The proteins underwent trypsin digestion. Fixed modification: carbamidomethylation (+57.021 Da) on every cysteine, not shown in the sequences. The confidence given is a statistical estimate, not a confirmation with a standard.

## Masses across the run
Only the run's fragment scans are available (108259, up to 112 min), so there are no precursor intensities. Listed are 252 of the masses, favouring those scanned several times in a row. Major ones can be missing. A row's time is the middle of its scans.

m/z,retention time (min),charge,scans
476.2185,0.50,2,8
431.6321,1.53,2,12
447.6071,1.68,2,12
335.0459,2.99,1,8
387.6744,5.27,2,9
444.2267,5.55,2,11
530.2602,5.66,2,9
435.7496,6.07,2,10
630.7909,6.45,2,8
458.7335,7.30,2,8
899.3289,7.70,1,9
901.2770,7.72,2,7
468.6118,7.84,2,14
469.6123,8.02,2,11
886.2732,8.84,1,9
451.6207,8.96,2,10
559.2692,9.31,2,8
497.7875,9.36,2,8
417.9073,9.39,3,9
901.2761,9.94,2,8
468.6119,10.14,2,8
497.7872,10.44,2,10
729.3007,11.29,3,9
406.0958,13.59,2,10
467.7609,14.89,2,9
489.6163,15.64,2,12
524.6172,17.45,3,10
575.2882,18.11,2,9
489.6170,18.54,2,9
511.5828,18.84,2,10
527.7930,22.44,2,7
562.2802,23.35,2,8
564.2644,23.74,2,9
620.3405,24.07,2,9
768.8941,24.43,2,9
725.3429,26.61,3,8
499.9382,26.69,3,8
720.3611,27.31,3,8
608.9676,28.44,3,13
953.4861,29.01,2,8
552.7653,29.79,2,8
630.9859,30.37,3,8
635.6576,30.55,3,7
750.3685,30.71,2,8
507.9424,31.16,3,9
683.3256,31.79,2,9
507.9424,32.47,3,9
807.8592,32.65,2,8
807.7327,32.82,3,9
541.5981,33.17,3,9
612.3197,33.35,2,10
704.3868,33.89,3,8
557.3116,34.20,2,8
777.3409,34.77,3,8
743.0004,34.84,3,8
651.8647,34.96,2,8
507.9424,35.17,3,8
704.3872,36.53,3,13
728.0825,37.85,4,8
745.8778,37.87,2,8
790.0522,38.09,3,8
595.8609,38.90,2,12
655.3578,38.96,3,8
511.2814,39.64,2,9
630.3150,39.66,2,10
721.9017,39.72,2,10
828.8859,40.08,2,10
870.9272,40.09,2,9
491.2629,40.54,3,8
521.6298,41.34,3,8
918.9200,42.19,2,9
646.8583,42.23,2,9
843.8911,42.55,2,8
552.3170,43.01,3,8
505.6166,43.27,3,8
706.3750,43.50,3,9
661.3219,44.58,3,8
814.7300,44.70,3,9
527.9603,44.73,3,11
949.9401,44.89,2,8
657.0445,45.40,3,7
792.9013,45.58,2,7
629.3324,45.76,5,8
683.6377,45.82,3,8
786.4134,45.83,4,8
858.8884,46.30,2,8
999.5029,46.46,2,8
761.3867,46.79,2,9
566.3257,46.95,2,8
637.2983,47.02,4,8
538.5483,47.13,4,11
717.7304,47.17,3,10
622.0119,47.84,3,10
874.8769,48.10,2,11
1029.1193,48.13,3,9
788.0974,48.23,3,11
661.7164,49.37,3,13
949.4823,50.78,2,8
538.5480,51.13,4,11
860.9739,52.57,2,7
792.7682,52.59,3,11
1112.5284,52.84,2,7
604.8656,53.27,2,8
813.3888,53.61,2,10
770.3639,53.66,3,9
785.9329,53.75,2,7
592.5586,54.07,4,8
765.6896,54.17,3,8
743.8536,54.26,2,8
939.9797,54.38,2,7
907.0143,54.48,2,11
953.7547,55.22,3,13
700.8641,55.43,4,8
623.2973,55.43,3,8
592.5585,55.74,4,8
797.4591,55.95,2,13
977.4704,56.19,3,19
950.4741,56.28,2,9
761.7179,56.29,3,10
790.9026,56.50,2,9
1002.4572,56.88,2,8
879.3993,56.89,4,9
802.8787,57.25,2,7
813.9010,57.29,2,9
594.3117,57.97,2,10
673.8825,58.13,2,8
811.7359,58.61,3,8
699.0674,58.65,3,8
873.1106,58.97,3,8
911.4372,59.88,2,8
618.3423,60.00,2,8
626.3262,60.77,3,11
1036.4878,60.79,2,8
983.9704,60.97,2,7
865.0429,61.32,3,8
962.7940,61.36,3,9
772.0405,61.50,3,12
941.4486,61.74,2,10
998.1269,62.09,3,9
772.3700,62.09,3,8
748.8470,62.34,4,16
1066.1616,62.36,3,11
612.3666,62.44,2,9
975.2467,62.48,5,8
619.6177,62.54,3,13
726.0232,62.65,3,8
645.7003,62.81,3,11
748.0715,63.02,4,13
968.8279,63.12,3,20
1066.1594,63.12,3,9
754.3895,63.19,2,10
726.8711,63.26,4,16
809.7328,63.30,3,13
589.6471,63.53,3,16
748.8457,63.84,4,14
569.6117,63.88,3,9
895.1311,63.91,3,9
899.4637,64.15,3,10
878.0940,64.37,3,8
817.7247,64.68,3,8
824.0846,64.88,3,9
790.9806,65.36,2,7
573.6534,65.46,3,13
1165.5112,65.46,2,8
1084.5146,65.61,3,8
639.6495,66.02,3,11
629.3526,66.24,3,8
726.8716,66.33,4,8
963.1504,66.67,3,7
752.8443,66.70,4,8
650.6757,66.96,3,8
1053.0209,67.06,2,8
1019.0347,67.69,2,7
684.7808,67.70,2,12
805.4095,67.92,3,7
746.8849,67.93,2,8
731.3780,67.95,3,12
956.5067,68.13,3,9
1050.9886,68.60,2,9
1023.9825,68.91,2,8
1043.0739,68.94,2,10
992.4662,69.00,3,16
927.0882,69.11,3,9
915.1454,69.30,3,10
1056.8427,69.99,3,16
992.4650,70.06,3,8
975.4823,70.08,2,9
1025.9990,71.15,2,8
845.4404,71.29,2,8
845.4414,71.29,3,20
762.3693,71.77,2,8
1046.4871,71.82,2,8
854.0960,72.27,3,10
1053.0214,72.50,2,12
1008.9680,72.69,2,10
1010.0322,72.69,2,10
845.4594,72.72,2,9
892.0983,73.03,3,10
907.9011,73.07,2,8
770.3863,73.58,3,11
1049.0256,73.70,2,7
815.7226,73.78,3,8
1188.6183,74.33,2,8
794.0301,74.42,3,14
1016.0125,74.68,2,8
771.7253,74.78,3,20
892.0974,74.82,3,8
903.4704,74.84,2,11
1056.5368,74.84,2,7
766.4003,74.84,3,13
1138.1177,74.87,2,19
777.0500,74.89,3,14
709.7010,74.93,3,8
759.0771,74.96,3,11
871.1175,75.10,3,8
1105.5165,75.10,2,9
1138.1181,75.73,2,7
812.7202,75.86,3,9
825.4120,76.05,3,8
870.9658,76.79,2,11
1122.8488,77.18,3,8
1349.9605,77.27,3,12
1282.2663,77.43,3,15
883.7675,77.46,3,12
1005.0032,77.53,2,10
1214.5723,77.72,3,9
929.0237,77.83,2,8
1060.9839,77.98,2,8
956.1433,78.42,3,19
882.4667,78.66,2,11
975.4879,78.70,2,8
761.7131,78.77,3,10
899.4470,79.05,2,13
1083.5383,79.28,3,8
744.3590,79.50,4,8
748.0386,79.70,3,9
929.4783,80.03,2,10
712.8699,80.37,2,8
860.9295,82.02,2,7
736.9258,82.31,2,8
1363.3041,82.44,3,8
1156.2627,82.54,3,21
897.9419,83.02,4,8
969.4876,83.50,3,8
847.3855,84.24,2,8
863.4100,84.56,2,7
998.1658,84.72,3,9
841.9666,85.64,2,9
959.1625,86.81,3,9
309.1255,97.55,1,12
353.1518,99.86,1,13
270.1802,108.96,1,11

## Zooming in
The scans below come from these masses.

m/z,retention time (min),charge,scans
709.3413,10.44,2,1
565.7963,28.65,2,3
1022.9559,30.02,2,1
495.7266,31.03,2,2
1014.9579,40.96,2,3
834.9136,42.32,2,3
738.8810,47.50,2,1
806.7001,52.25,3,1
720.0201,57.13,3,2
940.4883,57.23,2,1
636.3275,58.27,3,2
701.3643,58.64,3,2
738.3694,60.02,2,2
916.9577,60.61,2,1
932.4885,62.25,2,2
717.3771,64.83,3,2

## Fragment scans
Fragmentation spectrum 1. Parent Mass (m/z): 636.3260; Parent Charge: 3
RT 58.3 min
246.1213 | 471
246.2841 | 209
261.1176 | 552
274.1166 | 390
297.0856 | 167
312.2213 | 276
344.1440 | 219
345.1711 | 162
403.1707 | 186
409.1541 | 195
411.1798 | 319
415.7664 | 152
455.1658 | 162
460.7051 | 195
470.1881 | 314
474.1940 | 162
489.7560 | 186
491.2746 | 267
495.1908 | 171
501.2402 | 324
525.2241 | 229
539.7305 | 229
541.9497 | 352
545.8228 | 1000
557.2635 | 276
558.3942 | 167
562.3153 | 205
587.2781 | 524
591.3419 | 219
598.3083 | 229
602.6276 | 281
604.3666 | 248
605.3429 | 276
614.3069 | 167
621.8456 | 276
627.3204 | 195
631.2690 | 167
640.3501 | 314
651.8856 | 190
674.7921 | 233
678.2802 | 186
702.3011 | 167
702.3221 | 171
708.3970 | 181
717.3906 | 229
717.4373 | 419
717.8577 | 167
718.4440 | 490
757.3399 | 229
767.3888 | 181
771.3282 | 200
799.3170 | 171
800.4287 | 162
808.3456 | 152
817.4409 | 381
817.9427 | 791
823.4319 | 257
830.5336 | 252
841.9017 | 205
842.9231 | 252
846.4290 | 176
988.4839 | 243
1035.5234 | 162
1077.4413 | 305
Peak assignments: internal LDD = 344.1440; internal TDK = 345.1711; y7^2 = 415.7664; b4 = 474.1940; y4 = 491.2746; y9^2 = 545.8228; b5 = 587.2781; y5 = 604.3666; b6 = 702.3221; y12-H2O^2 = 708.3970; y12^2 = 717.3906; y6 = 717.4373; b7-H2O = 799.3170; y7 = 830.5336; b9 = 1077.4413
Best candidate: (carb)-MEAVLDDPYILITDKK (favoured, 80%)

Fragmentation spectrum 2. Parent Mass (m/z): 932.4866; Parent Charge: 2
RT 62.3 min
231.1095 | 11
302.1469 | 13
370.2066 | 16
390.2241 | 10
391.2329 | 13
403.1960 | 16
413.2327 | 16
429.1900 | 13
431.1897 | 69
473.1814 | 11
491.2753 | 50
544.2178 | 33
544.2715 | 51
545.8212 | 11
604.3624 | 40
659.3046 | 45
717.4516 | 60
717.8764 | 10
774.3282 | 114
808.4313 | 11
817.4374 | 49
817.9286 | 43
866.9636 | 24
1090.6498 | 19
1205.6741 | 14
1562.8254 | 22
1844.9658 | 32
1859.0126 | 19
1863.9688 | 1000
Peak assignments: y3 = 390.2241; a4 = 403.1960; b4 = 431.1897; y4 = 491.2753; b5 = 544.2715; y9^2 = 545.8212; y5 = 604.3624; b6 = 659.3046; y6 = 717.4516; b7 = 774.3282; y15^2 = 866.9636; y9 = 1090.6498; y10 = 1205.6741; p = 1863.9688
Best candidate: MEAVLDDPYILITDKK (secure, 99%)

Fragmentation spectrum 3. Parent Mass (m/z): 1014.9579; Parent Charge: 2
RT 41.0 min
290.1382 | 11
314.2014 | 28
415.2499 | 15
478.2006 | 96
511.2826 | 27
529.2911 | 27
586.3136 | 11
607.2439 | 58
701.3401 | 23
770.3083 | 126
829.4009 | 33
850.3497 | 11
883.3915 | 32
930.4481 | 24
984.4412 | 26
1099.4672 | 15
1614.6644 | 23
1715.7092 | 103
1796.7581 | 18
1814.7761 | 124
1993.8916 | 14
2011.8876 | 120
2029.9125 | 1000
Peak assignments: y2 = 290.1382; b3 = 314.2014; b4 = 415.2499; y4 = 478.2006; b5-H2O = 511.2826; b5 = 529.2911; b6 = 586.3136; y5 = 607.2439; b7 = 701.3401; y6 = 770.3083; b8 = 829.4009; y7 = 883.3915; b9 = 930.4481; y8 = 984.4412; y9 = 1099.4672; y14 = 1614.6644; y15 = 1715.7092; y16-H2O = 1796.7581; y16 = 1814.7761
Best candidate: TIVTNGDQTDTIYEGMDR (secure, 99%)

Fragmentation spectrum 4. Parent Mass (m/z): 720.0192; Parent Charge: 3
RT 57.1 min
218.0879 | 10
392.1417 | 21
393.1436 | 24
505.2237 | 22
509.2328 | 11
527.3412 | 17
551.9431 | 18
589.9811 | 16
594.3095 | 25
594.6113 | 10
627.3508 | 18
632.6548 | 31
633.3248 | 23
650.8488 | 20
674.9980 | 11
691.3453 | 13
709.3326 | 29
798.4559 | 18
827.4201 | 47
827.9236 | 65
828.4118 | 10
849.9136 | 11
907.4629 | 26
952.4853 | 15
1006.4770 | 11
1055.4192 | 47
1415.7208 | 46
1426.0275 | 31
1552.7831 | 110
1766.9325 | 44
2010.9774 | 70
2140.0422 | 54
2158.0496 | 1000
Peak assignments: b3 = 392.1417; b4 = 505.2237; y4 = 527.3412; y10^2 = 594.3095; y16^3 = 632.6548; y11^2 = 650.8488; y14^2 = 827.4201; y14^2+i = 827.9236; y12 = 1415.7208; y13 = 1552.7831; y15 = 1766.9325; y17 = 2010.9774; p = 2158.0496
Best candidate: FDELTHDLVEMTAEPVRR (probable, 90%)

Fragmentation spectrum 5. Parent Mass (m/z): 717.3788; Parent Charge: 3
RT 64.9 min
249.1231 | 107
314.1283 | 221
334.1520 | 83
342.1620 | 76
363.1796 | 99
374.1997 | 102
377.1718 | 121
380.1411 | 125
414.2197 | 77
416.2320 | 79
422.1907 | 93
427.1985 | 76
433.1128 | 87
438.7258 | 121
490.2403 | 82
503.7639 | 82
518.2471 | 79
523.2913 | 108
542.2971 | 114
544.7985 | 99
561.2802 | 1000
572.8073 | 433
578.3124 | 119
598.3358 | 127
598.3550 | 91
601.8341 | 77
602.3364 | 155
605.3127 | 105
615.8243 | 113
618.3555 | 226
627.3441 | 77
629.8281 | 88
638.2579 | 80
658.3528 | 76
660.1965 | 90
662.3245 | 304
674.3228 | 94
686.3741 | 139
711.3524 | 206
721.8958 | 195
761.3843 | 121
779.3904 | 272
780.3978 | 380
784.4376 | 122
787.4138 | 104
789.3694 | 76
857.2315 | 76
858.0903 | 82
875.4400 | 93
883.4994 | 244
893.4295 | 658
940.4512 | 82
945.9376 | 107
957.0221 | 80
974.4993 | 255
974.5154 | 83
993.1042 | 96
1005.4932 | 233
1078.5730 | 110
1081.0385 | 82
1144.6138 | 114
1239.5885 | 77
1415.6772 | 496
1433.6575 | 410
Peak assignments: y9^2 = 503.7639; y5 = 561.2802; b10^2 = 572.8073; b5 = 618.3555; y12-NH3^2 = 629.8281; b12^2 = 686.3741; b13^2 = 721.8958; y7-H2O = 761.3843; y7 = 779.3904; b7 = 875.4400; y8 = 893.4295; b8 = 974.5154; b10 = 1144.6138
Best candidate: NVYKLPCVVAINAFPTDTK (probable, 90%)

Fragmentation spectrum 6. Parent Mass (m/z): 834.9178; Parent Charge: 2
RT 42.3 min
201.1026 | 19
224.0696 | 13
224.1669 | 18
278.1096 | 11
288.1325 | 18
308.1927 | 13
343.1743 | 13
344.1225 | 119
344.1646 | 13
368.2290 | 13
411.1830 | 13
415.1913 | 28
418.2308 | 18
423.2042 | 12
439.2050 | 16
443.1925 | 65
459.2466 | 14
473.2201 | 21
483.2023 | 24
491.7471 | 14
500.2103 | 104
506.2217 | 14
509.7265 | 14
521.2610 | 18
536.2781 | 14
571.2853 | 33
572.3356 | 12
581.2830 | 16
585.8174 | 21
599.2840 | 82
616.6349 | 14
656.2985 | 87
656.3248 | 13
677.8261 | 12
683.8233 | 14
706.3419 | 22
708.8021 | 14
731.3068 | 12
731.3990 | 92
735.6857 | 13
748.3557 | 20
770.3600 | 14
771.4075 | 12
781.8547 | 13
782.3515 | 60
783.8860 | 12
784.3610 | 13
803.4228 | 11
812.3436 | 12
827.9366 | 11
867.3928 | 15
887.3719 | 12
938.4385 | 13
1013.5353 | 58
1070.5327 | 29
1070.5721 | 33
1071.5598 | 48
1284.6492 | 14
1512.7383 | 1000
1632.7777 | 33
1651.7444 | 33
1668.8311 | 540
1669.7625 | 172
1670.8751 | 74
Peak assignments: none
Best candidate: unknown

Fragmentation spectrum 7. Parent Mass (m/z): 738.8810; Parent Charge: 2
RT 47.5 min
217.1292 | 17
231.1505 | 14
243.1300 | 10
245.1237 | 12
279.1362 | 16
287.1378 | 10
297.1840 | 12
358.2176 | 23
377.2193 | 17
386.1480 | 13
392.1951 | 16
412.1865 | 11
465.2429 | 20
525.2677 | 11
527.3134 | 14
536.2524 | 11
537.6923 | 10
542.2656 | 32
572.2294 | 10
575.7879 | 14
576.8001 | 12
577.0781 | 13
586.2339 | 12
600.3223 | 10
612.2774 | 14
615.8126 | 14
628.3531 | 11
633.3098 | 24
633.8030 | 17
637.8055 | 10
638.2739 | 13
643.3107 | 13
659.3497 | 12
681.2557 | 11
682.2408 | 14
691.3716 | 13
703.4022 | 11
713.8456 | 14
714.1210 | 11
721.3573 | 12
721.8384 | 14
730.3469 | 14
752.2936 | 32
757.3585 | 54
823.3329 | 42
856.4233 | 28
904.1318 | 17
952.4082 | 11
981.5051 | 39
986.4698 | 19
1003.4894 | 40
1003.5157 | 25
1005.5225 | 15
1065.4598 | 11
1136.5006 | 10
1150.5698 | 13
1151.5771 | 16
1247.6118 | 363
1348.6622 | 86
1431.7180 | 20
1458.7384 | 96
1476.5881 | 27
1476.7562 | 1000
Peak assignments: internal PFF = 392.1951; y4 = 542.2656; y9^2 = 575.7879; y5 = 643.3107; y6 = 757.3585; y7 = 856.4233; y8-NH3 = 986.4698; y8 = 1003.4894; y9 = 1150.5698; y9+i = 1151.5771; y10 = 1247.6118; y11 = 1348.6622; p = 1476.7562
Best candidate: KTPFFVNTGFYR (secure, 99%)
Apparently also in the isolation window: GLTAAIEAADQMCK/2 at m/z 739.85, with b6 = 527.3134; y7 = 823.3329; y9 = 1065.4598; y10 = 1136.5006

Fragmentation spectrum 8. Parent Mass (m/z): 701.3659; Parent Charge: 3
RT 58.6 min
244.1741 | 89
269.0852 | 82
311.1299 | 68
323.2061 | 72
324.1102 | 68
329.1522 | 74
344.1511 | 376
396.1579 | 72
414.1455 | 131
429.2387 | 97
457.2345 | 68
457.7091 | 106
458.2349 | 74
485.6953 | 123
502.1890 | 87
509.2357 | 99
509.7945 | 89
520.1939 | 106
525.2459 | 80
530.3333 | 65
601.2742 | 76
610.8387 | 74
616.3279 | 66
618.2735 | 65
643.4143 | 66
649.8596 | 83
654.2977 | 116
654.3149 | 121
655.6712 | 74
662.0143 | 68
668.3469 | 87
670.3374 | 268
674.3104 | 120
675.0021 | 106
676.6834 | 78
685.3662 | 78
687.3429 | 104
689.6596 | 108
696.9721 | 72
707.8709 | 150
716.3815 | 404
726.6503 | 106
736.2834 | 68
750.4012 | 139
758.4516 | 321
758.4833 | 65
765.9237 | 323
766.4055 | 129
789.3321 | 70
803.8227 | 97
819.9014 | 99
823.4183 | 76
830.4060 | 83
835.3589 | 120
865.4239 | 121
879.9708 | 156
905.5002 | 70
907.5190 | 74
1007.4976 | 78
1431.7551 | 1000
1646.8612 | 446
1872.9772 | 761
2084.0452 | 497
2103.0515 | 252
Peak assignments: b3 = 344.1511; b4 = 457.2345; y4 = 530.3333; y5 = 643.4143; b6-NH3 = 654.3149; internal PDNSIF = 674.3104; y12-NH3^2 = 707.8709; y12^2 = 716.3815; y6 = 758.4516; y13^2 = 765.9237; y14^2 = 823.4183; y15^2 = 879.9708; y12 = 1431.7551; y16 = 1872.9772
Best candidate: TQNLDVPDNSIFDIQVKR (probable, 90%)

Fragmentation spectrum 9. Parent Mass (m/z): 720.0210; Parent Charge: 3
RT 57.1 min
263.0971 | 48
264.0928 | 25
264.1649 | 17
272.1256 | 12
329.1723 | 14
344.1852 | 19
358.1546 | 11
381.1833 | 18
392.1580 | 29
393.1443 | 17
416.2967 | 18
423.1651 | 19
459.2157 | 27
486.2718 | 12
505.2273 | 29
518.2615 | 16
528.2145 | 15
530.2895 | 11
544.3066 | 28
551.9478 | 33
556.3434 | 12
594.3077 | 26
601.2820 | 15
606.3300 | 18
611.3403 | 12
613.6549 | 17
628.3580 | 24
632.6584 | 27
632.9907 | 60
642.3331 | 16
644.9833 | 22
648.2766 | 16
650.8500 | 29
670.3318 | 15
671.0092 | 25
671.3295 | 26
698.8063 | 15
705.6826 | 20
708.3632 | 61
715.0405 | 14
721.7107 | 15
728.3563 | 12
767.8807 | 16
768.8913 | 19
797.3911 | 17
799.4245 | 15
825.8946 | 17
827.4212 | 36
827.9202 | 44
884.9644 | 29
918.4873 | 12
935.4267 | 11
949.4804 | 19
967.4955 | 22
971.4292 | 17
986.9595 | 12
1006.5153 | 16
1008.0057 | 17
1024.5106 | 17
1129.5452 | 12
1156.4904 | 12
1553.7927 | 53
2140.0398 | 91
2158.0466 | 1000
Same precursor as scan 4 and at about the same time. The peaks in common include that scan's b4, y10^2, y11^2, y14^2 and y16^3.
Peak assignments: b2 = 263.0971; b4 = 505.2273; y10^2 = 594.3077; y16^3 = 632.6584; y16^3+i = 632.9907; y11-NH3^2 = 642.3331; y11^2 = 650.8500; y12^2 = 708.3632; y13-H2O^2 = 767.8807; y14^2 = 827.4212; y14^2+i = 827.9202; b8 = 971.4292; p = 2158.0466
Best candidate: FDELTHDLVEMTAEPVRR (uncertain, 60%)

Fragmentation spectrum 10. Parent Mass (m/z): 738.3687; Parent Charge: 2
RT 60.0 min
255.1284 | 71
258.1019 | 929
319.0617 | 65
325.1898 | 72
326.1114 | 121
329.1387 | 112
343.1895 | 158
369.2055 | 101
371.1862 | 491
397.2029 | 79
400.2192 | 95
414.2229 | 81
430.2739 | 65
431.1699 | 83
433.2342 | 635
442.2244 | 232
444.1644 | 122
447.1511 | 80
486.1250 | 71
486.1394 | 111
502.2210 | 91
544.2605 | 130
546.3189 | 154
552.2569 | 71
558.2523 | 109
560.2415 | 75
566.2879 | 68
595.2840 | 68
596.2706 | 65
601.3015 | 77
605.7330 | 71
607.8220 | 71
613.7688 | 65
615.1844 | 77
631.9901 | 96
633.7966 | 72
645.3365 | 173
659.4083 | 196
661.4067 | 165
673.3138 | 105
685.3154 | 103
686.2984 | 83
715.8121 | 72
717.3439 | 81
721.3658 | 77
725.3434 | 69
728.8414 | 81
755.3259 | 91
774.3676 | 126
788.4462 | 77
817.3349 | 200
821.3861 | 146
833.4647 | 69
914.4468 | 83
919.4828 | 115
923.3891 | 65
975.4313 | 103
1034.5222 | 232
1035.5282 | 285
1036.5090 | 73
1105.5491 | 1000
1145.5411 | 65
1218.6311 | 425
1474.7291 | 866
Peak assignments: b3 = 258.1019; b4 = 371.1862; internal ITGQ = 400.2192; y4 = 433.2342; b5 = 442.2244; internal ADME = 447.1511; y5 = 546.3189; y11-NH3^2 = 601.3015; y12^2 = 645.3365; y6 = 659.4083; y7 = 788.4462; b8 = 817.3349; y8 = 919.4828; y9 = 1034.5222; y9+i = 1035.5282; y10 = 1105.5491; y11 = 1218.6311
Best candidate: DAAIADMELITGQK (secure, 99%)

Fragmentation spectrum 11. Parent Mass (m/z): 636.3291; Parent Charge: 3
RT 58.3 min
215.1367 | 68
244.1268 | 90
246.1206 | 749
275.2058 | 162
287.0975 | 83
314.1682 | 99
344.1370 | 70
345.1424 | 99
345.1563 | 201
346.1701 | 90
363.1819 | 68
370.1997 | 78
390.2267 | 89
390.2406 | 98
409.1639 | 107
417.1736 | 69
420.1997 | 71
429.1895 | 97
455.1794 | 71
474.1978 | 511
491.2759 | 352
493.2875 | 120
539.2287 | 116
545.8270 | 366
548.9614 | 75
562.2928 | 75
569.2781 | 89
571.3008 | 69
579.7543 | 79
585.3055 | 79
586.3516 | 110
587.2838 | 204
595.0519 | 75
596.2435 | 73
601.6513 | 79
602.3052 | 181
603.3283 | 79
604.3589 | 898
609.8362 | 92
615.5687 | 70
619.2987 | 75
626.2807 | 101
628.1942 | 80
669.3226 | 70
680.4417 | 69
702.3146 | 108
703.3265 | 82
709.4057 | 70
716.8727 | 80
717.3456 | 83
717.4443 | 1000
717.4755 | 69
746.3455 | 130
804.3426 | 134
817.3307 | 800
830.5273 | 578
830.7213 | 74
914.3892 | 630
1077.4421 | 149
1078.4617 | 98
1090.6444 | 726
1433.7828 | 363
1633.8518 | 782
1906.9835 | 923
Compared with scan 2, the neutral mass is about 43.01 Da heavier. The peaks in common include scan 2's y4, y5, y6, y9 and y9^2. Moved by the same mass: that scan's b4 to 474.1978, b5 to 587.2838, b6 to 702.3146, b7 to 817.3307.
Peak assignments: internal IT = 215.1367; internal DK = 244.1268; y2 = 275.2058; y3 = 390.2406; b4 = 474.1978; y4 = 491.2759; y9^2 = 545.8270; b5-H2O = 569.2781; y5-H2O = 586.3516; b5 = 587.2838; y10^2 = 603.3283; y5 = 604.3589; b6 = 702.3146; y6 = 717.4443; b7 = 817.3307; y7 = 830.5273; b8 = 914.3892; b9 = 1077.4421; y9 = 1090.6444; y12 = 1433.7828
Best candidate: (carb)-MEAVLDDPYILITDKK (favoured, 75%)

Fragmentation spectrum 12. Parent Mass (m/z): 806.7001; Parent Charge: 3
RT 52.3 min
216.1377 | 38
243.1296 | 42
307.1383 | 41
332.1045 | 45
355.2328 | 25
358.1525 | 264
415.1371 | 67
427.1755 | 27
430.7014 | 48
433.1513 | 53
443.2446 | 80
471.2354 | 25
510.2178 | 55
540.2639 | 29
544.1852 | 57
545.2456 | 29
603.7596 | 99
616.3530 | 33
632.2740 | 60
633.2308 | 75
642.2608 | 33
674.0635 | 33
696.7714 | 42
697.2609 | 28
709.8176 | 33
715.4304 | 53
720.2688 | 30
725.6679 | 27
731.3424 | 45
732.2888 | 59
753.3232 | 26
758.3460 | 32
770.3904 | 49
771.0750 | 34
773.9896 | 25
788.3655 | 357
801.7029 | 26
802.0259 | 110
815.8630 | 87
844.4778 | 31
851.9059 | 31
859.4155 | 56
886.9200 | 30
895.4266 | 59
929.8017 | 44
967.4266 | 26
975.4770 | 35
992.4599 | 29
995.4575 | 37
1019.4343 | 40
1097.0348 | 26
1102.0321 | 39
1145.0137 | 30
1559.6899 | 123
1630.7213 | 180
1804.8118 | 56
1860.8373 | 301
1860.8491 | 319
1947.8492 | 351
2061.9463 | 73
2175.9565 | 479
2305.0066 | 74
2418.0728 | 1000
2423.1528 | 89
Peak assignments: b2 = 243.1296; y2 = 307.1383; b3 = 358.1525; a4 = 443.2446; b4 = 471.2354; y9^2 = 510.2178; b5-H2O = 540.2639; internal PQQGAC = 642.2608; y13^2 = 709.8176; y7 = 788.3655; b15^2 = 815.8630; y8 = 859.4155; b18^2 = 992.4599; y9 = 1019.4343; b14 = 1559.6899; b15 = 1630.7213; y17 = 1860.8373; y18 = 1947.8492; y20 = 2175.9565; y21 = 2305.0066; p = 2418.0728
Best candidate: IEDISGFTHGVGWCAPQQGACK (probable, 90%)

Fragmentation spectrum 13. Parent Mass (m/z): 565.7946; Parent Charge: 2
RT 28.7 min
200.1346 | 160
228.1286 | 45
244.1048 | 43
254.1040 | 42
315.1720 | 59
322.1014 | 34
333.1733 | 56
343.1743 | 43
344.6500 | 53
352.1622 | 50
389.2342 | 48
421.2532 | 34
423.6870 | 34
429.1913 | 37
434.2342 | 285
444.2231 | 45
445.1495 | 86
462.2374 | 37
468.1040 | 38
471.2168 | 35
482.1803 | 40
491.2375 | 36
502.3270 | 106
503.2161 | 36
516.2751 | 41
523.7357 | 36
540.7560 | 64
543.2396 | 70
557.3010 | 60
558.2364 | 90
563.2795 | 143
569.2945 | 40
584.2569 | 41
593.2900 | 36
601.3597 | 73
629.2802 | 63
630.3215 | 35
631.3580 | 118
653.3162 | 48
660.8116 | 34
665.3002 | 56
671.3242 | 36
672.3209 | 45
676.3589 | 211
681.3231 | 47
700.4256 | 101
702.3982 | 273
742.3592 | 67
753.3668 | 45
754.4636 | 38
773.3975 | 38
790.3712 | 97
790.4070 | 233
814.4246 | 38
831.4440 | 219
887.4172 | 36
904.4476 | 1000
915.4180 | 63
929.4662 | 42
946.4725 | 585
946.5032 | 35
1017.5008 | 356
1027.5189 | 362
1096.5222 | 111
Peak assignments: y3 = 389.2342; b4 = 429.1913; y4 = 502.3270; b6 = 629.2802; y5 = 631.3580; y6 = 702.3982; b7 = 742.3592; y7-NH3 = 814.4246; y7 = 831.4440; y8 = 946.4725; y9 = 1017.5008
Best candidate: LADEAELIEK (secure, 99%)

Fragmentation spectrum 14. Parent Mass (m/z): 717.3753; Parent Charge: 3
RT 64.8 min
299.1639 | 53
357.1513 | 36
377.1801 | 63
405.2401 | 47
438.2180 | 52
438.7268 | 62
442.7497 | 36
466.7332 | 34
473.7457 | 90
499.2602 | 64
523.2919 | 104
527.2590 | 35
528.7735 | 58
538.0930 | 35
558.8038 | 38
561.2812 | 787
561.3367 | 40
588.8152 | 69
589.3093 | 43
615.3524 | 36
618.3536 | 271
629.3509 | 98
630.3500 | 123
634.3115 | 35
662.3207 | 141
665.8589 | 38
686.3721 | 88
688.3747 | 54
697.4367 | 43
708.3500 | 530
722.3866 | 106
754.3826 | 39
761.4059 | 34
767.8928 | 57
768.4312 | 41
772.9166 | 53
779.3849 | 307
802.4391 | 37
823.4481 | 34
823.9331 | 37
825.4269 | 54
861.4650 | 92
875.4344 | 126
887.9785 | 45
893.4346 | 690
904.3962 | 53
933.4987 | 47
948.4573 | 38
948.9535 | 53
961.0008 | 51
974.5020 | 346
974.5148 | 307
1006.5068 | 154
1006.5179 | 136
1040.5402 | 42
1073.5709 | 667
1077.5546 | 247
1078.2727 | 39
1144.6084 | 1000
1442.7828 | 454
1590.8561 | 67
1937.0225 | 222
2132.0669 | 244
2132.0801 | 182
The same precursor as scan 5 and at about the same time. Recurring here: scan 5's b5, b7, b8, b10, b12^2, y5, y7 and y8.
Peak assignments: b3 = 377.1801; b7^2 = 438.2180; internal PCVVA = 527.2590; b9-NH3^2 = 528.7735; y5 = 561.2812; y11^2 = 588.8152; b5 = 618.3536; b11^2 = 629.3509; b12^2 = 686.3721; y6 = 708.3500; y7 = 779.3849; y15^2 = 823.4481; b7 = 875.4344; y8 = 893.4346; b8 = 974.5148; y9 = 1006.5179; b9 = 1073.5709; y10 = 1077.5546; b10 = 1144.6084; b13 = 1442.7828; y17 = 1937.0225
Best candidate: NVYKLPCVVAINAFPTDTK (secure, 99%)

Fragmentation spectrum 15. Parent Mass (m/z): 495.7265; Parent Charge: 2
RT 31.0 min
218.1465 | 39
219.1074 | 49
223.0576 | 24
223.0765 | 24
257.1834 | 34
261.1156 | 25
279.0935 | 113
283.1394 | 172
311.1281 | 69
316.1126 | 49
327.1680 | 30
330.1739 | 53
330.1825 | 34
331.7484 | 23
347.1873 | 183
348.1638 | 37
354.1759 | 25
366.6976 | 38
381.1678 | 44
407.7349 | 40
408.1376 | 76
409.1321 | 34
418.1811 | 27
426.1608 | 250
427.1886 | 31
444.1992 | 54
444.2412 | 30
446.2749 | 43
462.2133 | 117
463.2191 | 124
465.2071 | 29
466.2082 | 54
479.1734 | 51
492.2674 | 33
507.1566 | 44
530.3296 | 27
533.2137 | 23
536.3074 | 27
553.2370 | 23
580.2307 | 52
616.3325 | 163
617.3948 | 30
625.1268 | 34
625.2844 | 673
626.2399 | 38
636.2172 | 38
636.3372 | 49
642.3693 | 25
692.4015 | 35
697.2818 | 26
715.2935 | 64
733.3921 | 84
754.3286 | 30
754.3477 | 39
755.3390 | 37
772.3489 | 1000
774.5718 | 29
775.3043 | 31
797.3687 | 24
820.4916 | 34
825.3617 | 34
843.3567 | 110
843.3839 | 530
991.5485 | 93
Peak assignments: y2 = 218.1465; b2 = 219.1074; internal YD = 279.0935; internal DEA = 316.1126; y3 = 347.1873; b3-H2O = 348.1638; internal YDE = 408.1376; internal FYD = 426.1608; y4-H2O = 444.1992; y4 = 462.2133; internal YDEA = 479.1734; y5 = 625.2844; y6-H2O = 754.3477; y6-NH3 = 755.3390; y6 = 772.3489; y7-H2O = 825.3617; y7 = 843.3839
Best candidate: FAFYDEAK (secure, 98%)

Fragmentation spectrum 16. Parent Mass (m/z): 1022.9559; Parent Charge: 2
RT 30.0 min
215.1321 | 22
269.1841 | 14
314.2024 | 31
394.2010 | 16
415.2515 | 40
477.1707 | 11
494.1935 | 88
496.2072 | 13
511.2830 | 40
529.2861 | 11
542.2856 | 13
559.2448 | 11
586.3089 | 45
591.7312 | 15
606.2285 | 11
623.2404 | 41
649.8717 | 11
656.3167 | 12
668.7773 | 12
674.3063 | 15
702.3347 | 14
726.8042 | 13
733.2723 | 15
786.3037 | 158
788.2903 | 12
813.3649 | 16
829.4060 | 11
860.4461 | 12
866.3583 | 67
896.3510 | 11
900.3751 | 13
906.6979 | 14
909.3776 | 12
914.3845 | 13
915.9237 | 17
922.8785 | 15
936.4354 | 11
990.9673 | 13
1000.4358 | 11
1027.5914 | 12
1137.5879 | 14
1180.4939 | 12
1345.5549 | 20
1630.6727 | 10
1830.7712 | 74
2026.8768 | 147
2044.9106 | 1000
Compared with scan 3, this peptide measures about 16.00 Da heavier. Shared peaks include scan 3's b3, b4, b5, b6 and b8. Moved by the same mass: scan 3's y4 to 494.1935, y5 to 623.2404, y6 to 786.3037, y8 to 1000.4358, y14 to 1630.6727.
Peak assignments: b3 = 314.2024; b4 = 415.2515; y4-NH3 = 477.1707; y4 = 494.1935; b5-H2O = 511.2830; b5 = 529.2861; y5-CH4SO = 559.2448; b6 = 586.3089; y5-NH3 = 606.2285; y5 = 623.2404; y6 = 786.3037; b8 = 829.4060; y15^2 = 866.3583; y8-CH4SO = 936.4354; y8 = 1000.4358; y14 = 1630.6727; y16 = 1830.7712; p = 2044.9106
Best candidate: TIVTNGDQTDTIYEGM(ox)DR (secure, 99%)

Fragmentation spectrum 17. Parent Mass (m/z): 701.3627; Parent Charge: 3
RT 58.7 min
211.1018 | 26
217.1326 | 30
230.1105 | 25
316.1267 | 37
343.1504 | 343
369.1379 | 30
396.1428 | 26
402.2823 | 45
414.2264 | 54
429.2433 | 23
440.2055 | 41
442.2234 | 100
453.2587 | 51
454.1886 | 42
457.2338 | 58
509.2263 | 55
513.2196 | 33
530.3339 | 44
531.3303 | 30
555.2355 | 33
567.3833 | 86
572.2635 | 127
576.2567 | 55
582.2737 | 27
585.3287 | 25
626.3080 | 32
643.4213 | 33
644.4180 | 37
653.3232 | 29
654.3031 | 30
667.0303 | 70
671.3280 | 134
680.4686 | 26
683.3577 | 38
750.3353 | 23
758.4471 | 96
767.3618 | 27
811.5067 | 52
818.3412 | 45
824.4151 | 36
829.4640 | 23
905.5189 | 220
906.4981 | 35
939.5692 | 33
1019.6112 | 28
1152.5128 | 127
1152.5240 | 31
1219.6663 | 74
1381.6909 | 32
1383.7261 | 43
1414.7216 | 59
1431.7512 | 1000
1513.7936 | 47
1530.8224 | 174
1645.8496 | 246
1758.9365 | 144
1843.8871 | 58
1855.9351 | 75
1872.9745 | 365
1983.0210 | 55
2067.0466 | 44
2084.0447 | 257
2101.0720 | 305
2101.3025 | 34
The same precursor as scan 8 and at about the same time. The peaks in common include that scan's b4, y4, y5, y6, y12 and y16.
Peak assignments: b2 = 230.1105; y3 = 402.2823; a4 = 429.2433; b4-NH3 = 440.2055; internal NLDV = 442.2234; y7^2 = 453.2587; b4 = 457.2338; y4 = 530.3339; b5-NH3 = 555.2355; b5 = 572.2635; y5 = 643.4213; b6-H2O = 653.3232; b6-NH3 = 654.3031; b6 = 671.3280; y6 = 758.4471; y7 = 905.5189; y10 = 1219.6663; y12-NH3 = 1414.7216; y12 = 1431.7512; y13-NH3 = 1513.7936; y13 = 1530.8224; y14 = 1645.8496; y15 = 1758.9365; y16-NH3 = 1855.9351; y16 = 1872.9745; y17-H2O = 1983.0210
Best candidate: TQNLDVPDNSIFDIQVKR (secure, 99%)

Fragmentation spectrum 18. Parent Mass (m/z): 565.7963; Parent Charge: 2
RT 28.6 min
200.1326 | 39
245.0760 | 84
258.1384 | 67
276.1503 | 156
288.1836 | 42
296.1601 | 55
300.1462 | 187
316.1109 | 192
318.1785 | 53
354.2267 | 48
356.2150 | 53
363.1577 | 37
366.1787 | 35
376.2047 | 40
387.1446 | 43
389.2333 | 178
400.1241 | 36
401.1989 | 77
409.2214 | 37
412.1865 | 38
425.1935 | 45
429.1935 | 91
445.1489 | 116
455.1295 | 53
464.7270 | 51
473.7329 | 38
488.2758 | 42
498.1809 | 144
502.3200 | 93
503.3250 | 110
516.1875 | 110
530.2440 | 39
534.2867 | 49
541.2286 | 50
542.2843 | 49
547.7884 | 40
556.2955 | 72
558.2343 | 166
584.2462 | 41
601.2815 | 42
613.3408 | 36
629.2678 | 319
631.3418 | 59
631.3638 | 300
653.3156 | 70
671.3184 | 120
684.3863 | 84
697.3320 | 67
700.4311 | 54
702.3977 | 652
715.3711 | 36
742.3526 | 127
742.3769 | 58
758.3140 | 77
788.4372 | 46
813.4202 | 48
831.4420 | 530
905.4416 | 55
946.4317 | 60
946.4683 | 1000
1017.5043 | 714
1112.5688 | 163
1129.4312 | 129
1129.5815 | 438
The same precursor as scan 13 and at about the same time. Shared peaks include scan 13's b7, y3, y4, y5, y6, y7, y8 and y9.
Peak assignments: internal DE = 245.0760; y2-H2O = 258.1384; y2 = 276.1503; internal ADE = 316.1109; internal ELI = 356.2150; internal ADEA = 387.1446; y3 = 389.2333; a4 = 401.1989; b4 = 429.1935; internal DEAE = 445.1489; y8-H2O^2 = 464.7270; y8^2 = 473.7329; y4 = 502.3200; a6 = 601.2815; y5-H2O = 613.3408; b6 = 629.2678; y5 = 631.3638; y6-H2O = 684.3863; y6 = 702.3977; b7 = 742.3526; y7-H2O = 813.4202; y7 = 831.4420; y8 = 946.4683; y9 = 1017.5043
Best candidate: LADEAELIEK (secure, 99%)

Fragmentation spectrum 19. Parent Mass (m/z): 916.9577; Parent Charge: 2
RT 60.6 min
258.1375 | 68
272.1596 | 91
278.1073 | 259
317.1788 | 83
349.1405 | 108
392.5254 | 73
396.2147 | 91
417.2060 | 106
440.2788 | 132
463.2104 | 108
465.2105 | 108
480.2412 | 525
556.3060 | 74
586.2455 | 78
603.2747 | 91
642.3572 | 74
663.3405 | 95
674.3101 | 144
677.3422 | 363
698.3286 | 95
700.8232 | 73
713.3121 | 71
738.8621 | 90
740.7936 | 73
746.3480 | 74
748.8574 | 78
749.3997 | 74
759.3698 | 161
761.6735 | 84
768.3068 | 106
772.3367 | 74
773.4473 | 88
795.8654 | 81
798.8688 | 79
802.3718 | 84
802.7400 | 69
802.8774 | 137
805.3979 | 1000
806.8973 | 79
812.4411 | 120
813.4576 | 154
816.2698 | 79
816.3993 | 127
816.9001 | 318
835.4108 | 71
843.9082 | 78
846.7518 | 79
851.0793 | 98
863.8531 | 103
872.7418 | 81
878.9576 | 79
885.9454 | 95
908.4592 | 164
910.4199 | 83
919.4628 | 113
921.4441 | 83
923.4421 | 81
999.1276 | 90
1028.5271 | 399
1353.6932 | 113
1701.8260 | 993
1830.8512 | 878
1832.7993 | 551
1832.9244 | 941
Peak assignments: y3 = 317.1788; b4 = 440.2788; y4-NH3 = 463.2104; y4 = 480.2412; internal PDIYN = 603.2747; internal PDIYNA = 674.3101; b12^2 = 677.3422; y14-NH3^2 = 802.3718; y14-NH3^2+i = 802.8774; y7 = 805.3979; b14-H2O^2 = 806.8973; b7 = 812.4411; p-NH3^2 = 908.4592; b9 = 1028.5271; b12 = 1353.6932; b15 = 1701.8260
Best candidate: VINLDKESEPDIYNAI (favoured, 75%)

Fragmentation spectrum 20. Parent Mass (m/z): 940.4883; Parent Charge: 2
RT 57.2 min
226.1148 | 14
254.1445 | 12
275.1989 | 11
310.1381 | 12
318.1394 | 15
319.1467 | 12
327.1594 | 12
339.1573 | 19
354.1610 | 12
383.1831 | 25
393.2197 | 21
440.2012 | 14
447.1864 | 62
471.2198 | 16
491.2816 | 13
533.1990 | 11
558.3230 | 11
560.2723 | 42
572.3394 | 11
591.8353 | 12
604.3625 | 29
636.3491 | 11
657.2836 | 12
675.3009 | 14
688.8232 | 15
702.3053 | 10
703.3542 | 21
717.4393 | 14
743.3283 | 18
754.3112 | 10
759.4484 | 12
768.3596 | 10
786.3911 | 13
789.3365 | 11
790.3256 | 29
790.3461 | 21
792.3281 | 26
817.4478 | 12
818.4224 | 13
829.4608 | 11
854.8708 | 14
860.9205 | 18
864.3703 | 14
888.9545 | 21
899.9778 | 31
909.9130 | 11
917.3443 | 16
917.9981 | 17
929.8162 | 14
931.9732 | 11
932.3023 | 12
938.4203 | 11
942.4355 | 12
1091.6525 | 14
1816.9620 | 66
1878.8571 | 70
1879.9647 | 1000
Against scan 2, this peptide measures about 16.00 Da heavier. Shared peaks include scan 2's y4, y5 and y6. Shifted by that mass: that scan's b4 to 447.1864, b5 to 560.2723, b6 to 675.3009, b7 to 790.3256.
Peak assignments: b4 = 447.1864; y4 = 491.2816; b5 = 560.2723; y5 = 604.3625; b6-H2O = 657.2836; b6 = 675.3009; y6 = 717.4393; b7 = 790.3256; p-NH3^2 = 931.9732; p = 1879.9647
Best candidate: M(ox)EAVLDDPYILITDKK (probable, 90%)

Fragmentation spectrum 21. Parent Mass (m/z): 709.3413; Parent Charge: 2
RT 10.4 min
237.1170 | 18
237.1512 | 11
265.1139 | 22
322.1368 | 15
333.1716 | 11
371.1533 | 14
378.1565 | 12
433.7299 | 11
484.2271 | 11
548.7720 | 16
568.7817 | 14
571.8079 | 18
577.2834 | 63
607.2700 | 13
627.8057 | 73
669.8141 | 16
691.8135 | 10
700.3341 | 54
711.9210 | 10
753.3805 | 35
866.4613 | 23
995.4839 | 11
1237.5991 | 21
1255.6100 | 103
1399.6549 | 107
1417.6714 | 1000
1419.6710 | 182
Peak assignments: a2 = 237.1170; b2 = 265.1139; b3 = 322.1368; y3 = 333.1716; y7^2 = 433.7299; y9^2 = 548.7720; y10-NH3^2 = 568.7817; y10^2 = 577.2834; y5-H2O = 607.2700; y11^2 = 627.8057; p-H2O^2 = 700.3341; y6 = 753.3805; y7 = 866.4613; y8 = 995.4839; y11-NH3 = 1237.5991; p = 1417.6714
Best candidate: YTGTEIKYEGEK (secure, 99%)

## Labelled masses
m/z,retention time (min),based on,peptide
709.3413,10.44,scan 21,YTGTEIKYEGEK
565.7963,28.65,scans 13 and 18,LADEAELIEK
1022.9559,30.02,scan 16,TIVTNGDQTDTIYEGM(ox)DR
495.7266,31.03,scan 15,FAFYDEAK
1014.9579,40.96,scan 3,TIVTNGDQTDTIYEGMDR
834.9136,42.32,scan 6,unassigned
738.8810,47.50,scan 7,KTPFFVNTGFYR
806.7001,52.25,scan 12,IEDISGFTHGVGWCAPQQGACK
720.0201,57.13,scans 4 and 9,FDELTHDLVEMTAEPVRR
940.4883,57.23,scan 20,M(ox)EAVLDDPYILITDKK
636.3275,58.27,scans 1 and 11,(carb)-MEAVLDDPYILITDKK (uncertain)
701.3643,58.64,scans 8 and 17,TQNLDVPDNSIFDIQVKR
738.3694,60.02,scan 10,DAAIADMELITGQK
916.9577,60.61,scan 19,VINLDKESEPDIYNAI (uncertain)
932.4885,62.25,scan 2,MEAVLDDPYILITDKK
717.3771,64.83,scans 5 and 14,NVYKLPCVVAINAFPTDTK